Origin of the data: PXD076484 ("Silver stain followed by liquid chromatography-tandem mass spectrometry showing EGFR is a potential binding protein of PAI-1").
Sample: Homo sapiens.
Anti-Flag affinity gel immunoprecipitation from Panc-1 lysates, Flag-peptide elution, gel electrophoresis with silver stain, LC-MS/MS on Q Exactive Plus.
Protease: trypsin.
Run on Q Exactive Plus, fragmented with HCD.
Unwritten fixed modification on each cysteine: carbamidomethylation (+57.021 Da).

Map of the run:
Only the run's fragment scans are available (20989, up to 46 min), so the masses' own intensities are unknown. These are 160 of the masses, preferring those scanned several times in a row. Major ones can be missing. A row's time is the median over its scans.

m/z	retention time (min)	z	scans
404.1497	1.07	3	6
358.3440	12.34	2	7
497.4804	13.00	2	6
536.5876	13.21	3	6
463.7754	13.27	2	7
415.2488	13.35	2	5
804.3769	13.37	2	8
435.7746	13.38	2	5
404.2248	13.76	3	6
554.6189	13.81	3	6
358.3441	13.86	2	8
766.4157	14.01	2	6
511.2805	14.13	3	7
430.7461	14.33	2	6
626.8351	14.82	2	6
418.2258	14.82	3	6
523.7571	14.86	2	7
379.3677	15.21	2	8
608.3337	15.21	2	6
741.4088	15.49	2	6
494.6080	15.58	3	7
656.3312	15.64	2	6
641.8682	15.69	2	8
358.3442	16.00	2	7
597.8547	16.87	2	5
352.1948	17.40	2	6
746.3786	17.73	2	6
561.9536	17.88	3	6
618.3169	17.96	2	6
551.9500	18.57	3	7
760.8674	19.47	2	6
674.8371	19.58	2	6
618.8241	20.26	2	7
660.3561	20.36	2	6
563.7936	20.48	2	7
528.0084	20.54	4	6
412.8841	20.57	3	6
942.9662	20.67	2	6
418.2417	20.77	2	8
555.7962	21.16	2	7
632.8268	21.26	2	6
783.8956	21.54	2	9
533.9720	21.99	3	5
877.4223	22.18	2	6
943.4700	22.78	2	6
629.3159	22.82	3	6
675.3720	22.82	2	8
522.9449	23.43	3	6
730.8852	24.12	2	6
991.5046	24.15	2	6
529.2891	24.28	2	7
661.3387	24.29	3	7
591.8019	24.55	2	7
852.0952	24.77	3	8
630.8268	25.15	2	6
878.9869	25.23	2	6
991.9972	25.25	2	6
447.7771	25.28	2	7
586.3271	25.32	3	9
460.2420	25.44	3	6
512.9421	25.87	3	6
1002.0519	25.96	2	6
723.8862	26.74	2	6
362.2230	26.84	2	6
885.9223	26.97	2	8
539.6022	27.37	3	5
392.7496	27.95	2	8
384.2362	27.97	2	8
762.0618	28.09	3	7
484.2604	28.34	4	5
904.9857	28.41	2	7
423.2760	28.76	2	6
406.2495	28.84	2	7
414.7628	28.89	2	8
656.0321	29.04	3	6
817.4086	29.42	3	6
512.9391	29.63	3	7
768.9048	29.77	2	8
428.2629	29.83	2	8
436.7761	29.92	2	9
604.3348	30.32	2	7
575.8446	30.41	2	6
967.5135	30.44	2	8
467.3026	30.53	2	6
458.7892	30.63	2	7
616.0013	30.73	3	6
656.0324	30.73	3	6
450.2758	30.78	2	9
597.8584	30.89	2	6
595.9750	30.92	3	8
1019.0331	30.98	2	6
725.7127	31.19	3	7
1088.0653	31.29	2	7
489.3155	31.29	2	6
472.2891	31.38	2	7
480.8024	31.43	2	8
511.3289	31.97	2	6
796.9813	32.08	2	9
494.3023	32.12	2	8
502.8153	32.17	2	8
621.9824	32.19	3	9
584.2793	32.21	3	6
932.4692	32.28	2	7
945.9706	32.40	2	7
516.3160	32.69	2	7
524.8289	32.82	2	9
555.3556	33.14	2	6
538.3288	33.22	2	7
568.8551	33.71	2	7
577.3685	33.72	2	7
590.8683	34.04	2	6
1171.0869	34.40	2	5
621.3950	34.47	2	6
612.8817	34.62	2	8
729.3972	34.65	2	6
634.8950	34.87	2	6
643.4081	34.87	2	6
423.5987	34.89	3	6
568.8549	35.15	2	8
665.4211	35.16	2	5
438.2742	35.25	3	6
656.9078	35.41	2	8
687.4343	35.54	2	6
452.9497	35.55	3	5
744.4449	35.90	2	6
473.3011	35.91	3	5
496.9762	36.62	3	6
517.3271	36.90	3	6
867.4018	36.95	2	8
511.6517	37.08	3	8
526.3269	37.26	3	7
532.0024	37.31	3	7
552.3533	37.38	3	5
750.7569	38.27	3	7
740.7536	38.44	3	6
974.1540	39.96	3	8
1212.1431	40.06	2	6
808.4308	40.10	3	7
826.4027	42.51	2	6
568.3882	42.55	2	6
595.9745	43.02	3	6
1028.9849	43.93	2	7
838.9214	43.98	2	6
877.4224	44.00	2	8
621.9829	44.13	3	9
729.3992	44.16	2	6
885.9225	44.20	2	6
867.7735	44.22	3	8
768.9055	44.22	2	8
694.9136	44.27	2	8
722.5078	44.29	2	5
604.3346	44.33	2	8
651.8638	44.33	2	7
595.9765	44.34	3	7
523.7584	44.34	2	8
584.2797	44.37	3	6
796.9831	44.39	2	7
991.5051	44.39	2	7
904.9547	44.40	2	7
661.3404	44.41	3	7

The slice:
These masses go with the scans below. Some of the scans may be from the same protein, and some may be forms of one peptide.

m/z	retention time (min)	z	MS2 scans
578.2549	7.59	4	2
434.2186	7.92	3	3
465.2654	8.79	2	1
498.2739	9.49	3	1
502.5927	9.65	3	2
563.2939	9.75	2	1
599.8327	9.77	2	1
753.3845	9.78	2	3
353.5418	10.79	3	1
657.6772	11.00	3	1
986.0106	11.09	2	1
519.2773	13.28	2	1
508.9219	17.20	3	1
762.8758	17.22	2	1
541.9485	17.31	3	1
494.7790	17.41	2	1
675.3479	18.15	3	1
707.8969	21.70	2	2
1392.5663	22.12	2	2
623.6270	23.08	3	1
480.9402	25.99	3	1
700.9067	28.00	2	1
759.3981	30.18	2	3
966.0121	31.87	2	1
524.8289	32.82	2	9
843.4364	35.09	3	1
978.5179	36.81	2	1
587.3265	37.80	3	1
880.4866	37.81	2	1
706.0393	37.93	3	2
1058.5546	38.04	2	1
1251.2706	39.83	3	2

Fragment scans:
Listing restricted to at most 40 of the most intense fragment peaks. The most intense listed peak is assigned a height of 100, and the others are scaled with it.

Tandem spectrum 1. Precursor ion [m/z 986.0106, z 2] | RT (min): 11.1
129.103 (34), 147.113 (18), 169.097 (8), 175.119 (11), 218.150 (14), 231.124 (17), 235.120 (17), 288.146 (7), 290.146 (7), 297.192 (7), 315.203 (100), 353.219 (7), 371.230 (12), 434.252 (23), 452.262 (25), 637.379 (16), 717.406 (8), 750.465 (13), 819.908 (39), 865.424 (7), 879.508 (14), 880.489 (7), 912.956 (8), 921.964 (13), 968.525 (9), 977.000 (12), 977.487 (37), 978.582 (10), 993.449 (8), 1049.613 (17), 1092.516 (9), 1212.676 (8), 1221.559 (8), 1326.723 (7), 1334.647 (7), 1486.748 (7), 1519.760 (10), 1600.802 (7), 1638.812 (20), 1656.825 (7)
Peaks accounted for: y1 (147.113); y2 (218.150); y3 (315.203); y4 (452.262); y6 (637.379); y7 (750.465); y8 (879.508); y9 (978.582); y10 (1049.613); y11 (1212.676); y12 (1326.723); y13 (1486.748); y14 (1600.802); y15^2 (865.424); y16^2 (921.964); b3 (371.230); b8 (993.449); b9 (1092.516); b10 (1221.559); b11 (1334.647); b13 (1519.760); b14 (1656.825); b16^2 (912.956); y1-H2O (129.103); y3-H2O (297.192); y4-H2O (434.252); b3-H2O (353.219); b14-H2O (1638.812); b14-H2O^2 (819.908); precursor-H2O^2 (977.000); internal-PA (169.097); internal-HP (235.120)
Best hit: KLENCNYAVELGKHPAK 0.99
From: Plastin-3 (PLS3, P13797)

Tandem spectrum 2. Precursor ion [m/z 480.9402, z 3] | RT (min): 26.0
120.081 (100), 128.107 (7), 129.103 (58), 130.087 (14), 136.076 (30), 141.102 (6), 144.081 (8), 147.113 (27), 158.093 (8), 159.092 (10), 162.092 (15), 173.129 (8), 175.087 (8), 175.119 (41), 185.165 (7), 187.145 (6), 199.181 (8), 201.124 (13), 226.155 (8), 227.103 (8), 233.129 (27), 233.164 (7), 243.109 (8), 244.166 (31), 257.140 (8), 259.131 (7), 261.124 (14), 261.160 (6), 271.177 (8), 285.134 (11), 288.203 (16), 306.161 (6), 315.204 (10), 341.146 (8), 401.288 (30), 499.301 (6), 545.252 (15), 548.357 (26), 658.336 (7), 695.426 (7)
Peaks accounted for: y1 (147.113); y2 (244.166); y3 (315.204); b2 (261.124); b4 (545.252); b5 (658.336); y1-H2O (129.103); y1-NH3 (130.087); y2-H2O (226.155); a2 (233.129); internal-NQ (243.109); internal-FH-CO (257.140); internal-FH (285.134); imm(F) (120.081); imm(Y) (136.076)
Best hit: (+26.02)-AYFHLLNQIAPK 0.85
From: Plastin-3 (PLS3, P13797) (or a close relative)

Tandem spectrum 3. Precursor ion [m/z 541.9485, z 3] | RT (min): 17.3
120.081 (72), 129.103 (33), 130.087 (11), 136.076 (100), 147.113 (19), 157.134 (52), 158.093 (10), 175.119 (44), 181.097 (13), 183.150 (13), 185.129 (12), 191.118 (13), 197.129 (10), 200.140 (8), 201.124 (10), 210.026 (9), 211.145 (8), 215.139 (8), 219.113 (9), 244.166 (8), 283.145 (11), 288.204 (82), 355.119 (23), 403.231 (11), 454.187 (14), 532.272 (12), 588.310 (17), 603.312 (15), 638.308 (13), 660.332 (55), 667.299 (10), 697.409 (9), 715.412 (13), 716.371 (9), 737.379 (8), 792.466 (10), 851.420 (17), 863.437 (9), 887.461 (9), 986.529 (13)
Peaks accounted for: y1 (175.119); y2 (288.204); y3 (403.231); y4 (532.272); y5 (603.312); y6 (660.332); y8 (887.461); y9 (986.529); b2 (185.129); b6 (638.308); b7 (737.379); b8 (851.420); y1-NH3 (158.093); a2 (157.134); internal-GCH (355.119); internal-GCHV (454.187)
Best hit: AIGCHVVNIGAEDLR 0.99
From: Plastin-3 (PLS3, P13797)

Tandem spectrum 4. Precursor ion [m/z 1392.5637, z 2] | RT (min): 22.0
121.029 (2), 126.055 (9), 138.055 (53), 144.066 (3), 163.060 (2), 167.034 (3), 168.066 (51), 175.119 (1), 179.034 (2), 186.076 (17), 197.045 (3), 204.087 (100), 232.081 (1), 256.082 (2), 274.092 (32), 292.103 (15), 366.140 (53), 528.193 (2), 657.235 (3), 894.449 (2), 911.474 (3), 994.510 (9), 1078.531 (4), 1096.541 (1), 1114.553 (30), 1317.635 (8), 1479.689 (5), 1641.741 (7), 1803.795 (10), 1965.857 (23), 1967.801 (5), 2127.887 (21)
Peaks accounted for: none made
Best hit: none found

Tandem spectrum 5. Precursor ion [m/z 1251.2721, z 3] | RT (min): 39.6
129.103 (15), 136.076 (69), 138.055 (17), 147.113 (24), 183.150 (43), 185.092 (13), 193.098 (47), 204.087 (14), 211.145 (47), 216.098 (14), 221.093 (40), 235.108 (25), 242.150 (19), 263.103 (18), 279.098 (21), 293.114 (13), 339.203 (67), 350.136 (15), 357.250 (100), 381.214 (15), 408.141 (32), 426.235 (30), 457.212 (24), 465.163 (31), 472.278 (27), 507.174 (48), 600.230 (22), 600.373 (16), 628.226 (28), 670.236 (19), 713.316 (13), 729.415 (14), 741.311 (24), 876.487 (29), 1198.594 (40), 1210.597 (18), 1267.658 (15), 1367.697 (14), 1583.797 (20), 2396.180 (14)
Peaks accounted for: none made
Best hit: none found

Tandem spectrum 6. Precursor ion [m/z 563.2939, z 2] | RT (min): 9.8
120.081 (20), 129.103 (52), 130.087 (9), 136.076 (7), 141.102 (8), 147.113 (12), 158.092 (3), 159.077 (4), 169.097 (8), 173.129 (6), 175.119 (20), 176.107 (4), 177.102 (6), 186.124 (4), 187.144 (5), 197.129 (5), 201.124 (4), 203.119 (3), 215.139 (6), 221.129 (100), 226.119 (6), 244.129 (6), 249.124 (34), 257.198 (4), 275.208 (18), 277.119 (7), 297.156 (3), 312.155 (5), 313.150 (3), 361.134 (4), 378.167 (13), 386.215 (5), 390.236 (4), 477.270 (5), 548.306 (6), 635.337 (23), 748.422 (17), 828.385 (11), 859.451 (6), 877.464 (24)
Peaks accounted for: y1 (147.113); y2 (275.208); y3 (390.236); y4 (477.270); y5 (548.306); y6 (635.337); y7 (748.422); y8 (877.464); b2 (249.124); b3 (378.167); y1-H2O (129.103); y1-NH3 (130.087); y2-H2O (257.198); y8-H2O (859.451); a2 (221.129); internal-SA (159.077); internal-IS-CO (173.129); internal-IS (201.124); internal-DK (244.129); internal-FE (277.119); internal-SASD (361.134); imm(F) (120.081)
Best hit: TFEISASDKK 0.99
From: Switch-associated protein 70 (SWAP70, Q9UH65)

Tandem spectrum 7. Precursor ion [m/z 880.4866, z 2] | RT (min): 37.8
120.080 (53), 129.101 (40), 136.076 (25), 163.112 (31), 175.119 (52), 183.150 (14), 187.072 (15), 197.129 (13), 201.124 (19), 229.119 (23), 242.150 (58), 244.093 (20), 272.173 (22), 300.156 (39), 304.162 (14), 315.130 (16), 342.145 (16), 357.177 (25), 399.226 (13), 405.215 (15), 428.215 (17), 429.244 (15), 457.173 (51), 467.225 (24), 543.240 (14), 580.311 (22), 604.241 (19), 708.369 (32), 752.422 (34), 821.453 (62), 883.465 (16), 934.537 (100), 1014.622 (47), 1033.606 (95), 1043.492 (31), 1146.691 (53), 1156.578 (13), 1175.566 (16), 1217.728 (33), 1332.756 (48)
Peaks accounted for: y1 (175.119); y2 (304.162); y3 (467.225); y4 (580.311); y5 (708.369); y6 (821.453); y7 (934.537); y8 (1033.606); y9 (1146.691); y10 (1217.728); y11 (1332.756); b2 (187.072); b3 (300.156); b4 (428.215); b5 (543.240); internal-DL-CO (201.124); internal-DL (229.119); internal-LQ (242.150); internal-QD (244.093); internal-QDA (315.130); internal-DLQ (357.177); internal-DALV (399.226); internal-QLY (405.215); imm(Y) (136.076)
Best hit: ADLQDALVILQLYER 0.99
From: Plastin-3 (PLS3, P13797)

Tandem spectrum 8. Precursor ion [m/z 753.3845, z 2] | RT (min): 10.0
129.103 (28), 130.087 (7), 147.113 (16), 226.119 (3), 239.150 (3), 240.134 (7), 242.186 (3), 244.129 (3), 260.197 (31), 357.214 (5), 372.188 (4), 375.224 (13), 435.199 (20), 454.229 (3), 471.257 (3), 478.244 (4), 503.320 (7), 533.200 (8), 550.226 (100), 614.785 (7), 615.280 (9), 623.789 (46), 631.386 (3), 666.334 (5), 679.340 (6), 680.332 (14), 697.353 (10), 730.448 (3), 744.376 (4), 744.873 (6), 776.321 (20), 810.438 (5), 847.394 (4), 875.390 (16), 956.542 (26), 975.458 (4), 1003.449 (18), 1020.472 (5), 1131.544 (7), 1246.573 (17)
Peaks accounted for: y1 (147.113); y2 (260.197); y3 (375.224); y4 (503.320); y6 (730.448); y8 (956.542); b3 (435.199); b4 (550.226); b6 (776.321); b7 (875.390); b8 (1003.449); b9 (1131.544); b10 (1246.573); b10^2 (623.789); b11^2 (680.332); y1-H2O (129.103); y1-NH3 (130.087); y2-H2O (242.186); y3-H2O (357.214); y11-H2O^2 (666.334); b4-NH3 (533.200); b10-H2O^2 (614.785); b10-NH3^2 (615.280); a7 (847.394); a8 (975.458); precursor-H2O^2 (744.376); precursor-NH3^2 (744.873); internal-KD (244.129); internal-QKD (372.188); internal-PEVQ (454.229); internal-VQKD (471.257); internal-PEVQKD (697.353)
Best hit: RYDDPEVQKDIK 0.99
From: Stress-70 protein, mitochondrial (HSPA9, P38646)

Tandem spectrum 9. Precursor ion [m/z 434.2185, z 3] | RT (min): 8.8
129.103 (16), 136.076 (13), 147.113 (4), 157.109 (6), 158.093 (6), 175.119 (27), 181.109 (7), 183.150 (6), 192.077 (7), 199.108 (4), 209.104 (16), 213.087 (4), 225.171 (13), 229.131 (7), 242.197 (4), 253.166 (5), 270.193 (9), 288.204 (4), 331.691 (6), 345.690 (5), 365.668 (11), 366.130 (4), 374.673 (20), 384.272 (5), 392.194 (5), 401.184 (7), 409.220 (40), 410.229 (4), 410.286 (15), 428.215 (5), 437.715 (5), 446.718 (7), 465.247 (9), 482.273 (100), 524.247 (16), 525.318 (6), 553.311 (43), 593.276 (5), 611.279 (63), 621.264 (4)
Peaks accounted for: y1 (175.119); y3 (409.220); y4 (524.247); y5 (611.279); y6^2 (374.673); b2 (270.193); b4 (482.273); b5 (553.311); b6^2 (345.690); b8^2 (446.718); y1-H2O (157.109); y1-NH3 (158.093); y2-NH3 (229.131); y3-NH3 (392.194); y6-H2O^2 (365.668); y7-H2O^2 (401.184); b2-NH3 (253.166); b4-NH3 (465.247); b8-H2O^2 (437.715); a2 (242.197); a5 (525.318); precursor-H2O^3 (428.215); internal-AH-CO (181.109); internal-AH (209.104); internal-PD (213.087); internal-SDY (366.130); imm(Y) (136.076)
Best hit: RLPDAHSDYAR 0.99
From: RNA-binding protein 14 (RBM14, Q96PK6)

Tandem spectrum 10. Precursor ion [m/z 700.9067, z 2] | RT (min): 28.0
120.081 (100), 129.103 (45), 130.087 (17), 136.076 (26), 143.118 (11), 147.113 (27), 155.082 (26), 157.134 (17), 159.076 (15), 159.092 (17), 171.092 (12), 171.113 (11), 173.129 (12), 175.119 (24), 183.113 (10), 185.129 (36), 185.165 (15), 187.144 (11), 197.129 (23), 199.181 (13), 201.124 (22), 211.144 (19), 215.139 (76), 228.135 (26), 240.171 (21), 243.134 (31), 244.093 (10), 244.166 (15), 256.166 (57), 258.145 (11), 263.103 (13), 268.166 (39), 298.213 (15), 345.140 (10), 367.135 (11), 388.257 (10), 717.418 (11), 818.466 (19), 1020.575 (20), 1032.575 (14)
Peaks accounted for: y1 (147.113); y3 (388.257); y6 (717.418); y7 (818.466); b2 (243.134); y1-H2O (129.103); y1-NH3 (130.087); y2-NH3 (258.145); a2 (215.139)
Best hit: EILNLTSELLQK 0.90
From: Actin-histidine N-methyltransferase (SETD3, Q86TU7)

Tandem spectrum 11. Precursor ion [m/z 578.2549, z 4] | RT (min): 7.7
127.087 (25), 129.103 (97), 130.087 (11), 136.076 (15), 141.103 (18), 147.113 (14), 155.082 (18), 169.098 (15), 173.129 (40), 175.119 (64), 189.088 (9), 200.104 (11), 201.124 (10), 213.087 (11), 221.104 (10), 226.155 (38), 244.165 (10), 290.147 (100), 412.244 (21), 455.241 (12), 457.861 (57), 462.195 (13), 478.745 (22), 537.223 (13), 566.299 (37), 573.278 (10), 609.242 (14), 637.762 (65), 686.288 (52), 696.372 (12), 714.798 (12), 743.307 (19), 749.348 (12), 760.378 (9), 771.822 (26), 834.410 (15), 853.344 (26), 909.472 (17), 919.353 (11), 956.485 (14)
Peaks accounted for: none made
Best hit: unidentified

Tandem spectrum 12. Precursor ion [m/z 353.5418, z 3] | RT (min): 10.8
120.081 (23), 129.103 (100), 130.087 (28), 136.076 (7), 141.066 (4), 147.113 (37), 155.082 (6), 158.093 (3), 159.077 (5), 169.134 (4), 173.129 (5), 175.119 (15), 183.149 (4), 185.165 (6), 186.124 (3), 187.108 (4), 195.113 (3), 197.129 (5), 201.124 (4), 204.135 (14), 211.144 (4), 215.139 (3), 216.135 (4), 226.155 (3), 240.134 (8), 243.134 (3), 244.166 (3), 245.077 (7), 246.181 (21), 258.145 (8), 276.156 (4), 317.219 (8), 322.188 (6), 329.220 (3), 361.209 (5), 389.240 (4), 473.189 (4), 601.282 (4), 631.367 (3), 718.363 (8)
Peaks accounted for: y1 (147.113); y2 (276.156); y3 (389.240); y5 (631.367); y1-H2O (129.103); y1-NH3 (130.087); y2-H2O (258.145)
Best hit: LGEKEILEK 0.95
From: Actin-histidine N-methyltransferase (SETD3, Q86TU7)

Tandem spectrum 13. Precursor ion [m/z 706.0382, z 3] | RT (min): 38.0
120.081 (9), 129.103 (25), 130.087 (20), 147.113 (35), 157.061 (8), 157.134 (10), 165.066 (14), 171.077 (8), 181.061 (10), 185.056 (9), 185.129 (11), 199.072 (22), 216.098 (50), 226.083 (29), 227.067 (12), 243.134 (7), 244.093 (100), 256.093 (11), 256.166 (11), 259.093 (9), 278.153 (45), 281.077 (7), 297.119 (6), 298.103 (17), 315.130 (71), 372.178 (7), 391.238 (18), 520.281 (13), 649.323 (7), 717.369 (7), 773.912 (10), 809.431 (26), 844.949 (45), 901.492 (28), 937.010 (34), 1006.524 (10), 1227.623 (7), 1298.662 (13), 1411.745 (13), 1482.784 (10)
Peaks accounted for: y1 (147.113); y2 (278.153); y3 (391.238); y4 (520.281); y5 (649.323); y12^2 (717.369); y13^2 (773.912); y14^2 (809.431); y15^2 (844.949); y16^2 (901.492); y17^2 (937.010); b2 (244.093); b3 (315.130); y1-H2O (129.103); y1-NH3 (130.087); b2-H2O (226.083); b2-NH3 (227.067); b3-H2O (297.119); b3-NH3 (298.103); a2 (216.098); internal-AL-CO (157.134); internal-AL (185.129); internal-LE (243.134); internal-ALA (256.166); internal-EE (259.093); internal-LEE (372.178)
Best hit: NEALAALLRDGETLEELMK 0.99
From: Plastin-3 (PLS3, P13797)

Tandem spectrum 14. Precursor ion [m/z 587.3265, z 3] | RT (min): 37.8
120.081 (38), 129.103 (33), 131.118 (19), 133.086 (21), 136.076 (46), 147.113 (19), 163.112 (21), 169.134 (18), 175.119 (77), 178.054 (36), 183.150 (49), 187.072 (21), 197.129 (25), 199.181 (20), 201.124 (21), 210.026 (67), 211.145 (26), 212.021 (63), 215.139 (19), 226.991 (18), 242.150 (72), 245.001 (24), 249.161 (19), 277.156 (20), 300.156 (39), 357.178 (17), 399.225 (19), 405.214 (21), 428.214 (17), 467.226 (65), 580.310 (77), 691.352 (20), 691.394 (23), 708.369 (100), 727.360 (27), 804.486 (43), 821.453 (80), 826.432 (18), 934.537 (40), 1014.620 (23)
The same neutral mass as scan 7, at another charge and at about the same time. Shared peaks include that scan's b3, b4, y1, y3, y4, y5, y6 and y7.
Peaks accounted for: y1 (175.119); y3 (467.226); y4 (580.310); y5 (708.369); y6 (821.453); y7 (934.537); b2 (187.072); b3 (300.156); b4 (428.214); b7 (727.360); b8 (826.432); internal-LQ (242.150); internal-LY-CO (249.161); internal-LY (277.156); internal-DLQ (357.178); internal-DALV (399.225); internal-QLY (405.214); imm(Y) (136.076)
Best hit: ADLQDALVILQLYER 0.99
From: Plastin-3 (PLS3, P13797)

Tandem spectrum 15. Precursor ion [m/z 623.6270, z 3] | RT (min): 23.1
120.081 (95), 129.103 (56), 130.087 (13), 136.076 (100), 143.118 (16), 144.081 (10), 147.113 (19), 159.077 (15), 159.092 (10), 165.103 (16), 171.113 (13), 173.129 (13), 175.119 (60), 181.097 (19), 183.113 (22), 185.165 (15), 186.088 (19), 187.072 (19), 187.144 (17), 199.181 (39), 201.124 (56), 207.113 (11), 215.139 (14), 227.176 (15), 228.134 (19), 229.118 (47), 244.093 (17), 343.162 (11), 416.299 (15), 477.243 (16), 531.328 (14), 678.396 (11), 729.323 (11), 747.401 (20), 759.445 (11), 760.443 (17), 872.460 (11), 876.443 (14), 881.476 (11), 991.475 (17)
Peaks accounted for: y1 (175.119); y3 (416.299); y4 (531.328); y6 (747.401); y7 (876.443); y8 (991.475); b2 (229.118); a2 (201.124); internal-DIN (343.162); imm(F) (120.081)
Best hit: IDINMSGFN(+0.98)ETDDLKR 0.85
From: Plastin-3 (PLS3, P13797)

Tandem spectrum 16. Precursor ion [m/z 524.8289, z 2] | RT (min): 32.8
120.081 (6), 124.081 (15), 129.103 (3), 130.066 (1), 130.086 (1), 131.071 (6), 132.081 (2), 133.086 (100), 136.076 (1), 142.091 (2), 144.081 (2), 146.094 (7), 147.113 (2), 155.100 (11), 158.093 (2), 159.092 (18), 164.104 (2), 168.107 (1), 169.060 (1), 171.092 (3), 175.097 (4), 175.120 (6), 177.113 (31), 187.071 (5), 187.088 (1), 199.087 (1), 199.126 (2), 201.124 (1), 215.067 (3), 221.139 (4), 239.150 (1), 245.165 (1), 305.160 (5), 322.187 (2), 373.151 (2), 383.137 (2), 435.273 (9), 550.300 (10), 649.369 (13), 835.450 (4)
Peaks accounted for: none made
Best hit: unassigned

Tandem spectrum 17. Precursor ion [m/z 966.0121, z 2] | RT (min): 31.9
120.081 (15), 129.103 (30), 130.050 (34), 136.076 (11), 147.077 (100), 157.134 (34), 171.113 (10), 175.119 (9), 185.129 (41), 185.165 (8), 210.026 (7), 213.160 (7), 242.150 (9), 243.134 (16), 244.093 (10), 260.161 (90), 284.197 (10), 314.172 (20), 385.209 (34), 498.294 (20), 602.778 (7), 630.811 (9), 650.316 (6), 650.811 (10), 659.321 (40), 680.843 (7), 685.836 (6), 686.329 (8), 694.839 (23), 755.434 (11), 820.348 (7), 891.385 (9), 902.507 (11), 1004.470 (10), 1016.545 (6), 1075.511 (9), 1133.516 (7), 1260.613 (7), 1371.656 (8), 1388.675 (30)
Peaks accounted for: y1 (147.077); y2 (260.161); b2 (185.129); b3 (314.172); b4 (385.209); b5 (498.294); b7 (755.434); b8 (902.507); b9 (1016.545); b11 (1260.613); b11^2 (630.811); b12^2 (659.321); b13 (1388.675); b13^2 (694.839); y1-NH3 (130.050); y2-H2O (242.150); y2-NH3 (243.134); b12-H2O^2 (650.316); b12-NH3^2 (650.811); b13-NH3 (1371.656); b13-H2O^2 (685.836); b13-NH3^2 (686.329); a2 (157.134); internal-AV (171.113); internal-VL-CO (185.165); internal-VL (213.160); internal-NE (244.093); internal-LAV (284.197); imm(F) (120.081)
Best hit: AIEALKEFNEDGALAVLQ 0.99
From: Heterogeneous nuclear ribonucleoprotein Q (SYNCRIP, O60506)

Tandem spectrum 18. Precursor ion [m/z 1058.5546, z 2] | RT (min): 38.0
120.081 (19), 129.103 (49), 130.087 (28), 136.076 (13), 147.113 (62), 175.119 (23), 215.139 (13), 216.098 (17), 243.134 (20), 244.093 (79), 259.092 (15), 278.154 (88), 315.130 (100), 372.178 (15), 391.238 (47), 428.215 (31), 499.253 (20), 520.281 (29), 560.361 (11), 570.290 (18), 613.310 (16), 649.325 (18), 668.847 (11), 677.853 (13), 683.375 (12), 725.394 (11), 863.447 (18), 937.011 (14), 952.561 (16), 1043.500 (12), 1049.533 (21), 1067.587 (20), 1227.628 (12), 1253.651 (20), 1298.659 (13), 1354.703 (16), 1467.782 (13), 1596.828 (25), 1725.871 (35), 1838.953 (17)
The same neutral mass as scan 13, in a different charge state and at about the same time. Recurring here: that scan's b2, b3, y1, y2, y3, y4, y5 and y17^2.
Peaks accounted for: y1 (147.113); y2 (278.154); y3 (391.238); y4 (520.281); y5 (649.325); y17^2 (937.011); b2 (244.093); b3 (315.130); b4 (428.215); b5 (499.253); b6 (570.290); b7 (683.375); b9 (952.561); b10 (1067.587); b12 (1253.651); b13 (1354.703); b13^2 (677.853); b14 (1467.782); b15 (1596.828); b16 (1725.871); b17 (1838.953); y1-H2O (129.103); y1-NH3 (130.087); b13-H2O^2 (668.847); b14-H2O^2 (725.394); a2 (216.098); internal-TL (215.139); internal-LE (243.134); internal-EE (259.092); internal-LEE (372.178)
Best hit: NEALAALLRDGETLEELMK 0.99
From: Plastin-3 (PLS3, P13797)

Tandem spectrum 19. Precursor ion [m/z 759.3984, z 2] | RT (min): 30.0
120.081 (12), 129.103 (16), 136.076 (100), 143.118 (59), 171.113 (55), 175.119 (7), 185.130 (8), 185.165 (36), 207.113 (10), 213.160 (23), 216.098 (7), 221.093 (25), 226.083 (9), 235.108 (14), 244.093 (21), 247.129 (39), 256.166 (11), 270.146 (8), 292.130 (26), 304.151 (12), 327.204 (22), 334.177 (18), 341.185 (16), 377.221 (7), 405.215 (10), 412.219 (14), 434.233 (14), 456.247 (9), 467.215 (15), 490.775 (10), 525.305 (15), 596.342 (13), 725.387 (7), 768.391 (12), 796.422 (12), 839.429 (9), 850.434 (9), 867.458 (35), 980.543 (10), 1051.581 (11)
Peaks accounted for: y2 (247.129); y3 (304.151); y4 (467.215); b2 (213.160); b3 (327.204); b4 (456.247); b7 (725.387); b8 (796.422); b9 (867.458); b10 (980.543); b11 (1051.581); b9-NH3 (850.434); a2 (185.165); internal-GL-CO (143.118); internal-GL (171.113); internal-AL (185.130); internal-AY-CO (207.113); internal-NE-CO (216.098); internal-YG (221.093); internal-NE-H2O (226.083); internal-AY (235.108); internal-NE (244.093); internal-AAL (256.166); internal-PTA (270.146); internal-AYG (292.130); internal-YGL (334.177); internal-PTAA (341.185); internal-LAYG (405.215); internal-PTAAA (412.219); internal-PTAAAL (525.305); imm(Y) (136.076)
Best hit: VINEPTAAALAYGLD 0.99
From: Stress-70 protein, mitochondrial (HSPA9, P38646)

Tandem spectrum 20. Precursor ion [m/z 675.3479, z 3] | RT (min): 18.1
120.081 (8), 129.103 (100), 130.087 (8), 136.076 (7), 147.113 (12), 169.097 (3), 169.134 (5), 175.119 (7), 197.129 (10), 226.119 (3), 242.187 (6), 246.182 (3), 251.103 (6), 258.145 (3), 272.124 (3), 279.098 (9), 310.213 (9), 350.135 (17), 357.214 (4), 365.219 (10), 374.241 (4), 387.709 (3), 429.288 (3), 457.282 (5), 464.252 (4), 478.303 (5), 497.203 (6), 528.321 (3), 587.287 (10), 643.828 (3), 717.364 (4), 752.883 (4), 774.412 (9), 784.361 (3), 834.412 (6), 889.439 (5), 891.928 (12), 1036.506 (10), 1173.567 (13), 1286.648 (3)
Peaks accounted for: y1 (147.113); y2 (246.182); y4 (374.241); y7 (774.412); y7^2 (387.709); y8 (889.439); y9 (1036.506); y10 (1173.567); y10^2 (587.287); y11 (1286.648); y11^2 (643.828); y12^2 (717.364); y13^2 (752.883); y14^2 (834.412); y15^2 (891.928); b2 (242.187); b3 (357.214); y1-H2O (129.103); y1-NH3 (130.087); internal-DYA (350.135); internal-DYAF (497.203); imm(F) (120.081); imm(Y) (136.076)
Best hit: LKDYAFIHFDERDGAVK 0.99
From: Heterogeneous nuclear ribonucleoprotein Q (SYNCRIP, O60506)

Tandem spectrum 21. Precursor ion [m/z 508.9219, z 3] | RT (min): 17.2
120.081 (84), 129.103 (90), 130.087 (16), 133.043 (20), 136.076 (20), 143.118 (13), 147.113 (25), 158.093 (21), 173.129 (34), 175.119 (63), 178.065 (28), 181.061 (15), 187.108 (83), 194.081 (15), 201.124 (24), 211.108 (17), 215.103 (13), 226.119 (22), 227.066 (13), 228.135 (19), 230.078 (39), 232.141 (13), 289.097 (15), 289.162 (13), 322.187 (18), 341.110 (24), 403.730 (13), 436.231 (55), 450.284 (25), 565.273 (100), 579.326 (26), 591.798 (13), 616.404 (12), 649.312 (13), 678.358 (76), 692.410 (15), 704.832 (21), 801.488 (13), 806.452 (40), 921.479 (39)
Peaks accounted for: y1 (175.119); y2 (289.162); y3 (436.231); y4 (565.273); y5 (678.358); y6 (806.452); y6^2 (403.730); y7 (921.479); y9^2 (591.798); y10^2 (649.312); b2 (228.135); y1-NH3 (158.093); y11-NH3^2 (704.832); b2-NH3 (211.108); internal-DN (230.078); imm(F) (120.081)
Best hit: VQDNFDKIEFNR 0.99
From: Switch-associated protein 70 (SWAP70, Q9UH65)

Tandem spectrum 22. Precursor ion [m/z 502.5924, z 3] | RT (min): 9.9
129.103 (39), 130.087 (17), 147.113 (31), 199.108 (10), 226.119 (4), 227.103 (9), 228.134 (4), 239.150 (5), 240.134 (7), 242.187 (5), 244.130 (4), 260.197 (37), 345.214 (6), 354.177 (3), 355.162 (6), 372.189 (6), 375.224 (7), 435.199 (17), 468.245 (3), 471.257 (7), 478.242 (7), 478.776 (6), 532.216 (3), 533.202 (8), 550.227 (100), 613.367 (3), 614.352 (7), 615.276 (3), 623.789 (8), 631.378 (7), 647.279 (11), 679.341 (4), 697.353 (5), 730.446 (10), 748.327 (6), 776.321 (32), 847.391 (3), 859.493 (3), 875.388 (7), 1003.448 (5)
The same neutral mass as scan 8, in a different charge state and at about the same time. Recurring here: that scan's b6, b7, b8, b10^2, y1, y2, y3 and y6.
Peaks accounted for: y1 (147.113); y2 (260.197); y3 (375.224); y5 (631.378); y6 (730.446); y7 (859.493); y8^2 (478.776); b3 (435.199); b4 (550.227); b5 (647.279); b6 (776.321); b7 (875.388); b8 (1003.448); b10^2 (623.789); y1-H2O (129.103); y1-NH3 (130.087); y2-H2O (242.187); y5-H2O (613.367); y5-NH3 (614.352); b4-H2O (532.216); b4-NH3 (533.202); b10-NH3^2 (615.276); a6 (748.327); a7 (847.391); internal-PE-CO (199.108); internal-PE (227.103); internal-VQ (228.134); internal-KD (244.130); internal-QKD (372.189); internal-VQKD (471.257); internal-PEVQKD (697.353)
Best hit: RYDDPEVQKDIK 0.99
From: Stress-70 protein, mitochondrial (HSPA9, P38646)

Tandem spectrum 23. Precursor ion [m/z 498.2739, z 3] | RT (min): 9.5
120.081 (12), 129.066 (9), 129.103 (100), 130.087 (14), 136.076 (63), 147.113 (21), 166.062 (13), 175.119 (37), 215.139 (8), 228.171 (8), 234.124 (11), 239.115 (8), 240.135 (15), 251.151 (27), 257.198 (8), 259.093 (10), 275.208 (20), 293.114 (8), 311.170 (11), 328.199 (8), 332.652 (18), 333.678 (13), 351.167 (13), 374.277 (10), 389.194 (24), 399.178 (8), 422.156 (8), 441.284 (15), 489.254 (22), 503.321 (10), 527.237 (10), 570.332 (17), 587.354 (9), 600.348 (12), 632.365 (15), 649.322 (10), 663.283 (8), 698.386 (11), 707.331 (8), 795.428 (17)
Peaks accounted for: y1 (147.113); y2 (275.208); y3 (374.277); y4 (503.321); y5 (632.365); y6 (795.428); b3 (328.199); b4 (441.284); b5 (570.332); b6 (698.386); y1-H2O (129.103); y1-NH3 (130.087); y2-H2O (257.198); b2-NH3 (240.135); b3-NH3 (311.170); internal-YEE (422.156); imm(Y) (136.076)
Best hit: KQALEQYEEVKK 0.99
From: Switch-associated protein 70 (SWAP70, Q9UH65)

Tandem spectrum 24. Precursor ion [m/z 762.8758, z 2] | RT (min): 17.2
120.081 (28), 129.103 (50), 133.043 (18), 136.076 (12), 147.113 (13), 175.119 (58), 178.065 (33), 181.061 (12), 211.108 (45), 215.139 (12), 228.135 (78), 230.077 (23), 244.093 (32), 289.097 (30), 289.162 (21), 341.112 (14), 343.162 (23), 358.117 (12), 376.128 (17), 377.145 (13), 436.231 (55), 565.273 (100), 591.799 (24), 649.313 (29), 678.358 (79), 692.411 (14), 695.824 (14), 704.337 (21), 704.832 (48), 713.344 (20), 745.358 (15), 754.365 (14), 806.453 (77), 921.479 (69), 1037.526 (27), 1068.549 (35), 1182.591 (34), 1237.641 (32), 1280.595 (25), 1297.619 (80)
The same neutral mass as scan 21, in a different charge state and at about the same time. The peaks in common include scan 21's y2, y3, y4, y5, y6, y7, y9^2 and y10^2.
Peaks accounted for: y1 (175.119); y2 (289.162); y3 (436.231); y4 (565.273); y5 (678.358); y6 (806.453); y7 (921.479); y8 (1068.549); y9 (1182.591); y9^2 (591.799); y10 (1297.619); y10^2 (649.313); y11^2 (713.344); b2 (228.135); b3 (343.162); y10-NH3 (1280.595); y11-H2O^2 (704.337); y11-NH3^2 (704.832); b2-NH3 (211.108); precursor-NH3^2 (754.365); internal-DN (230.077); internal-QD (244.093); internal-DNF (377.145); imm(F) (120.081)
Best hit: VQDNFDKIEFNR 0.99
From: Switch-associated protein 70 (SWAP70, Q9UH65)

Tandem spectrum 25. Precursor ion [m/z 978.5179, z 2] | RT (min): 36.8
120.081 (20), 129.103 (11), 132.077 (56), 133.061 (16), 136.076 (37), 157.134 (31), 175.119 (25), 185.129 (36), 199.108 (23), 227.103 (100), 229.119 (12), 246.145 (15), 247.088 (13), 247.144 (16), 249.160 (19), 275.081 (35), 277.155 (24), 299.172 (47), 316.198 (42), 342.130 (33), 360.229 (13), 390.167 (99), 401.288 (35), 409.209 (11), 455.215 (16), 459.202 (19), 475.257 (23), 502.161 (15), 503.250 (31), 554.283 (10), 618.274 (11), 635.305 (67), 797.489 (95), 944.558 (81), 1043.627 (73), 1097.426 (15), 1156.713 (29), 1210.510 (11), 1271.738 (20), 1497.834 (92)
Peaks accounted for: y1 (175.119); y3 (401.288); y7 (797.489); y8 (944.558); y9 (1043.627); y10 (1156.713); y11 (1271.738); y13 (1497.834); b2 (185.129); b3 (299.172); b4 (459.202); a2 (157.134); internal-PE-CO (199.108); internal-PE (227.103); internal-DI (229.119); internal-NC-CO (247.088); internal-VF (247.144); internal-NC (275.081); internal-PED (342.130); internal-IVF (360.229); internal-PEDI (455.215); internal-DIVF (475.257); internal-CPED (502.161); internal-PEDIV (554.283); imm(F) (120.081)
Best hit: AINCPEDIVFPALDILR 0.99
From: Phospholipase A-2-activating protein (PLAA, Q9Y263)

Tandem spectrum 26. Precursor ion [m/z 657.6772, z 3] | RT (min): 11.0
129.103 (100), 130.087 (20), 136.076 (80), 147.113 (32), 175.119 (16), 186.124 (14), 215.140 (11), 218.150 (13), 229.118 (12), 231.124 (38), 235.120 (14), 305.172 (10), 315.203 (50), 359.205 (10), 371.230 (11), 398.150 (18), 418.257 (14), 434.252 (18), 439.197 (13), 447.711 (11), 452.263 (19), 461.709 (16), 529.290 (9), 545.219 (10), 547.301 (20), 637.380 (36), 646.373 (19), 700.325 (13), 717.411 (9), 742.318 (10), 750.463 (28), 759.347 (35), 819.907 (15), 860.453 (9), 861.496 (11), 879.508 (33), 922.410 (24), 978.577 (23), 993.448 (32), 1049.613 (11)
Same neutral mass as scan 1, at another charge and at about the same time. The peaks in common include scan 1's y2, y3, y4, y6, y7, y8, y9 and y10.
Peaks accounted for: y1 (147.113); y2 (218.150); y3 (315.203); y4 (452.263); y6 (637.380); y7 (750.463); y8 (879.508); y9 (978.577); y10 (1049.613); b3 (371.230); b6 (759.347); b7 (922.410); b7^2 (461.709); b8 (993.448); y1-H2O (129.103); y1-NH3 (130.087); y4-H2O (434.252); y8-H2O (861.496); b6-NH3 (742.318); b14-H2O^2 (819.907); internal-GK (186.124); internal-VE (229.118); internal-HP (235.120); imm(Y) (136.076)
Best hit: KLENCNYAVELGKHPAK 0.99
From: Plastin-3 (PLS3, P13797)

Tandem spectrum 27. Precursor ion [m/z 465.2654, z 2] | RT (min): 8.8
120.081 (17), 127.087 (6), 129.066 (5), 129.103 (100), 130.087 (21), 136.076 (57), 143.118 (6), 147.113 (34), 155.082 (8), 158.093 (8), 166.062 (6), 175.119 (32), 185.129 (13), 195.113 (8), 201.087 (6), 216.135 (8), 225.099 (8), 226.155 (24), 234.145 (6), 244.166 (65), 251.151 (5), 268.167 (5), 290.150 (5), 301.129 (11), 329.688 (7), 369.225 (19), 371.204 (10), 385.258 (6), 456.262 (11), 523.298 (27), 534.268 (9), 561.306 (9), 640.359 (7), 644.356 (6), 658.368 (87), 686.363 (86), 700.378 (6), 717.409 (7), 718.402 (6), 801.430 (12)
Peaks accounted for: y1 (147.113); y2 (244.166); y5 (561.306); y6 (717.409); b3 (369.225); b5 (523.298); b6 (686.363); y1-H2O (129.103); y1-NH3 (130.087); y2-H2O (226.155); y6-NH3 (700.378); b2-H2O (195.113); a2 (185.129); a6 (658.368); precursor-H2O^2 (456.262); internal-PG-CO (127.087); internal-PG (155.082); imm(Y) (136.076)
Best hit: (+42.01)-AVRPGYPK 0.85
From: Vitronectin (VTN, P04004)

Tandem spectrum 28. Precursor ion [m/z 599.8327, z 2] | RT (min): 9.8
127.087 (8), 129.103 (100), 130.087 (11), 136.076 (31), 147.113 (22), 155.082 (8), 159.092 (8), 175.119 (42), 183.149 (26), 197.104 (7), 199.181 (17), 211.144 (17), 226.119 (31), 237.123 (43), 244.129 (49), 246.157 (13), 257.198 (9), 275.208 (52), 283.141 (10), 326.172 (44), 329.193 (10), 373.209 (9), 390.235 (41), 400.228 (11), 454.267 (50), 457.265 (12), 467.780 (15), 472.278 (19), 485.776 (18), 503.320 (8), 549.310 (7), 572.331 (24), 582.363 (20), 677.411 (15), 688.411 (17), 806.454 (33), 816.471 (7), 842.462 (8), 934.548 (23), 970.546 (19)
Peaks accounted for: y1 (175.119); y5 (677.411); y6 (806.454); y7 (934.548); y7^2 (467.780); y8^2 (549.310); a2 (237.123); imm(Y) (136.076)
Best hit: TYKENFLKR 0.99
From: Ubiquitin carboxyl-terminal hydrolase 39 (USP39, Q53GS9)

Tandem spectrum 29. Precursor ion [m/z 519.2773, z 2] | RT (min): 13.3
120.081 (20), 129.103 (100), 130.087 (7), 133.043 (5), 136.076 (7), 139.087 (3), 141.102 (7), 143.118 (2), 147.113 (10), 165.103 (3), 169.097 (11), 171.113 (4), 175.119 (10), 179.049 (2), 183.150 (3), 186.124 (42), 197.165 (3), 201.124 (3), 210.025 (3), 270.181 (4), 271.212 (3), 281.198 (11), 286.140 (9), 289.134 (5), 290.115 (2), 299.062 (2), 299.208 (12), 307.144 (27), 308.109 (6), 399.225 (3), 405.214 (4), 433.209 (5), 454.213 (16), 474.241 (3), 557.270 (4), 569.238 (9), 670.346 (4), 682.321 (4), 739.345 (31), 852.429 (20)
Peaks accounted for: y1 (147.113); y2 (307.144); y3 (454.213); y4 (569.238); y5 (682.321); y6 (739.345); y7 (852.429); b2 (186.124); b3 (299.208); y1-H2O (129.103); y1-NH3 (130.087); y2-H2O (289.134); y2-NH3 (290.115); b2-NH3 (169.097); b3-H2O (281.198); a3 (271.212); internal-IG-CO (143.118); internal-IG (171.113); internal-GLD (286.140); internal-FC (308.109); internal-IGLD (399.225); internal-GLDF (433.209); imm(F) (120.081); imm(C(cam)) (133.043)
Best hit: GKIGLDFCK 0.99
From: ATP-dependent RNA helicase DDX3X (DDX3X, O00571) (or a close relative)

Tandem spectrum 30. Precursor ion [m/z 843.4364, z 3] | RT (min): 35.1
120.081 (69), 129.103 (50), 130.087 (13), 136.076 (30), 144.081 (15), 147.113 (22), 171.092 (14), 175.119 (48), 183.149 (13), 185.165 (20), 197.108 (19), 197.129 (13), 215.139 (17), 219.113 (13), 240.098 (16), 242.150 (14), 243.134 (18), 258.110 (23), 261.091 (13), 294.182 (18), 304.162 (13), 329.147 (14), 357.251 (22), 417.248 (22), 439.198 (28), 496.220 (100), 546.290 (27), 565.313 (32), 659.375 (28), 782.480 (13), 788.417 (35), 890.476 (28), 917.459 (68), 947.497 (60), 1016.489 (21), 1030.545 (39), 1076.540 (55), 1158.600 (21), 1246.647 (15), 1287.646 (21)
Peaks accounted for: y1 (175.119); y2 (304.162); y3 (417.248); y4 (546.290); y5 (659.375); y6 (788.417); y7 (917.459); y8 (1030.545); y9 (1158.600); y10 (1287.646); b7 (782.480); a2 (185.165); internal-EQA (329.147)
Best hit: VLKEQALQEAMEQLEQ(+0.98)LELER 0.99
From: Switch-associated protein 70 (SWAP70, Q9UH65)

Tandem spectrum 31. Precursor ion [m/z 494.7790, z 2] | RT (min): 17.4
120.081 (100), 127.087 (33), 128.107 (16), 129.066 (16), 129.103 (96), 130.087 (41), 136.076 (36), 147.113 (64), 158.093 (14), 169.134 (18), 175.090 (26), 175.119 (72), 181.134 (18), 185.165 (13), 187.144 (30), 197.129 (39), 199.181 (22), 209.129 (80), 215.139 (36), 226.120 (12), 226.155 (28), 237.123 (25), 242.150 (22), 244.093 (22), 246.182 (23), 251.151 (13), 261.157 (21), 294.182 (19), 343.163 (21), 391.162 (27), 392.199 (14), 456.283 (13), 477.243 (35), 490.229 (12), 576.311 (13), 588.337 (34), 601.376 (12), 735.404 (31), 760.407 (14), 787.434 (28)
Peaks accounted for: y1 (147.113); y2 (261.157); y3 (392.199); y1-H2O (129.103); y1-NH3 (130.087); a2 (215.139)
Best hit: EILQIMNK 0.60

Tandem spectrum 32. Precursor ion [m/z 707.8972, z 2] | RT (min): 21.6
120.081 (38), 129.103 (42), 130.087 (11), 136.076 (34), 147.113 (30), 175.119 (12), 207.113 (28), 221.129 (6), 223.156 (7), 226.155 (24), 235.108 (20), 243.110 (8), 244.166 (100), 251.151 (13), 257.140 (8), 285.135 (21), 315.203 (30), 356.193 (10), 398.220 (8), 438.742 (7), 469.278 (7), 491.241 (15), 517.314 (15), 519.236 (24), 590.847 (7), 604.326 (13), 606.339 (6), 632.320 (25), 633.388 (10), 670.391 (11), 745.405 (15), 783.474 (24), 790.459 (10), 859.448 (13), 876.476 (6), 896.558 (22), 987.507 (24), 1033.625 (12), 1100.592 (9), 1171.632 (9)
Against scan 2, the neutral mass is about 26.02 Da lighter. The peaks in common include scan 2's y1, y2 and y3. Shifted by that mass: scan 2's b2 to 235.108, b4 to 519.236, b5 to 632.320.
Peaks accounted for: y1 (147.113); y2 (244.166); y3 (315.203); y6 (670.391); y7 (783.474); y8 (896.558); y9 (1033.625); y9^2 (517.314); y10^2 (590.847); b2 (235.108); b4 (519.236); b5 (632.320); b6 (745.405); b7 (859.448); b8 (987.507); b9 (1100.592); b10 (1171.632); y1-H2O (129.103); y1-NH3 (130.087); y2-H2O (226.155); a2 (207.113); a4 (491.241); a5 (604.326); internal-HL-CO (223.156); internal-NQ (243.110); internal-HL (251.151); internal-FH-CO (257.140); internal-FH (285.135); internal-LNQ (356.193); internal-FHL (398.220); internal-LLNQ (469.278); imm(F) (120.081); imm(Y) (136.076)
Best hit: AYFHLLNQIAPK 0.99
From: Plastin-3 (PLS3, P13797) (or a close relative)

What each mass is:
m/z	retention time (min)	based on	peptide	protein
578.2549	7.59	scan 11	unknown	-
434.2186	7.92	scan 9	RLPDAHSDYAR	RBM14
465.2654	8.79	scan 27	(+42.01)-AVRPGYPK	VTN
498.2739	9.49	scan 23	KQALEQYEEVKK	SWAP70
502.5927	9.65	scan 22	RYDDPEVQKDIK	HSPA9
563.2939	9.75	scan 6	TFEISASDKK	SWAP70
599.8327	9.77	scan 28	TYKENFLKR	USP39
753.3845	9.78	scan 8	RYDDPEVQKDIK	HSPA9
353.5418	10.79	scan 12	LGEKEILEK	SETD3
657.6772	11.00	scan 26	KLENCNYAVELGKHPAK	PLS3
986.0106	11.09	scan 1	KLENCNYAVELGKHPAK	PLS3
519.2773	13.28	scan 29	GKIGLDFCK	DDX3X (or a close relative)
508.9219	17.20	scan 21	VQDNFDKIEFNR	SWAP70
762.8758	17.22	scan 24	VQDNFDKIEFNR	SWAP70
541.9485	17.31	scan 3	AIGCHVVNIGAEDLR	PLS3
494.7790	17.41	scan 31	EILQIMNK (uncertain)	-
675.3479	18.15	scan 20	LKDYAFIHFDERDGAVK	SYNCRIP
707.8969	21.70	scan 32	AYFHLLNQIAPK	PLS3 (or a close relative)
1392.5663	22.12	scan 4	unknown	-
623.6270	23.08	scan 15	IDINMSGFN(+0.98)ETDDLKR	PLS3
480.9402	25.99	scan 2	(+26.02)-AYFHLLNQIAPK	PLS3 (or a close relative)
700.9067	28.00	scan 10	EILNLTSELLQK	SETD3
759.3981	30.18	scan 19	VINEPTAAALAYGLD	HSPA9
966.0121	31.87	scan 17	AIEALKEFNEDGALAVLQ	SYNCRIP
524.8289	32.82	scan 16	probably a PEG-type polymer or detergent, one of a series with steps of C2H4O	-
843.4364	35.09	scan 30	VLKEQALQEAMEQLEQ(+0.98)LELER	SWAP70
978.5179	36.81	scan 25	AINCPEDIVFPALDILR	PLAA
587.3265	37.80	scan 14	ADLQDALVILQLYER	PLS3
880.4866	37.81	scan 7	ADLQDALVILQLYER	PLS3
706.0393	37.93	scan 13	NEALAALLRDGETLEELMK	PLS3
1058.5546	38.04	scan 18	NEALAALLRDGETLEELMK	PLS3
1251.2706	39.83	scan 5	unknown	-

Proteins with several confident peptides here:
- Scans 1, 2, 3, 7, 13, 14, 15, 18, 26 and 32: 6 peptides of Plastin-3 (PLS3, P13797). These scans cover residues 206-220, 248-266, 301-312, 321-336, 421-435 and 459-475 of its 630 residues. 1 of the peptides could also come from a close relative.
- Scans 6, 21, 23, 24 and 30: 4 peptides of Switch-associated protein 70 (SWAP70, Q9UH65). These scans cover residues 81-92, 283-292 and 490-522 of its 585 residues.
- Scans 8, 19 and 22: 2 peptides of Stress-70 protein, mitochondrial (HSPA9, P38646). These scans cover residues 127-138 and 219-233 of its 679 residues.
- Scans 10 and 12: 2 peptides of Actin-histidine N-methyltransferase (SETD3, Q86TU7). These scans cover residues 24-35 and 469-477 of its 594 residues.
- Scans 17 and 20: 2 peptides of Heterogeneous nuclear ribonucleoprotein Q (SYNCRIP, O60506). These scans cover residues 61-78 and 370-386 of its 623 residues.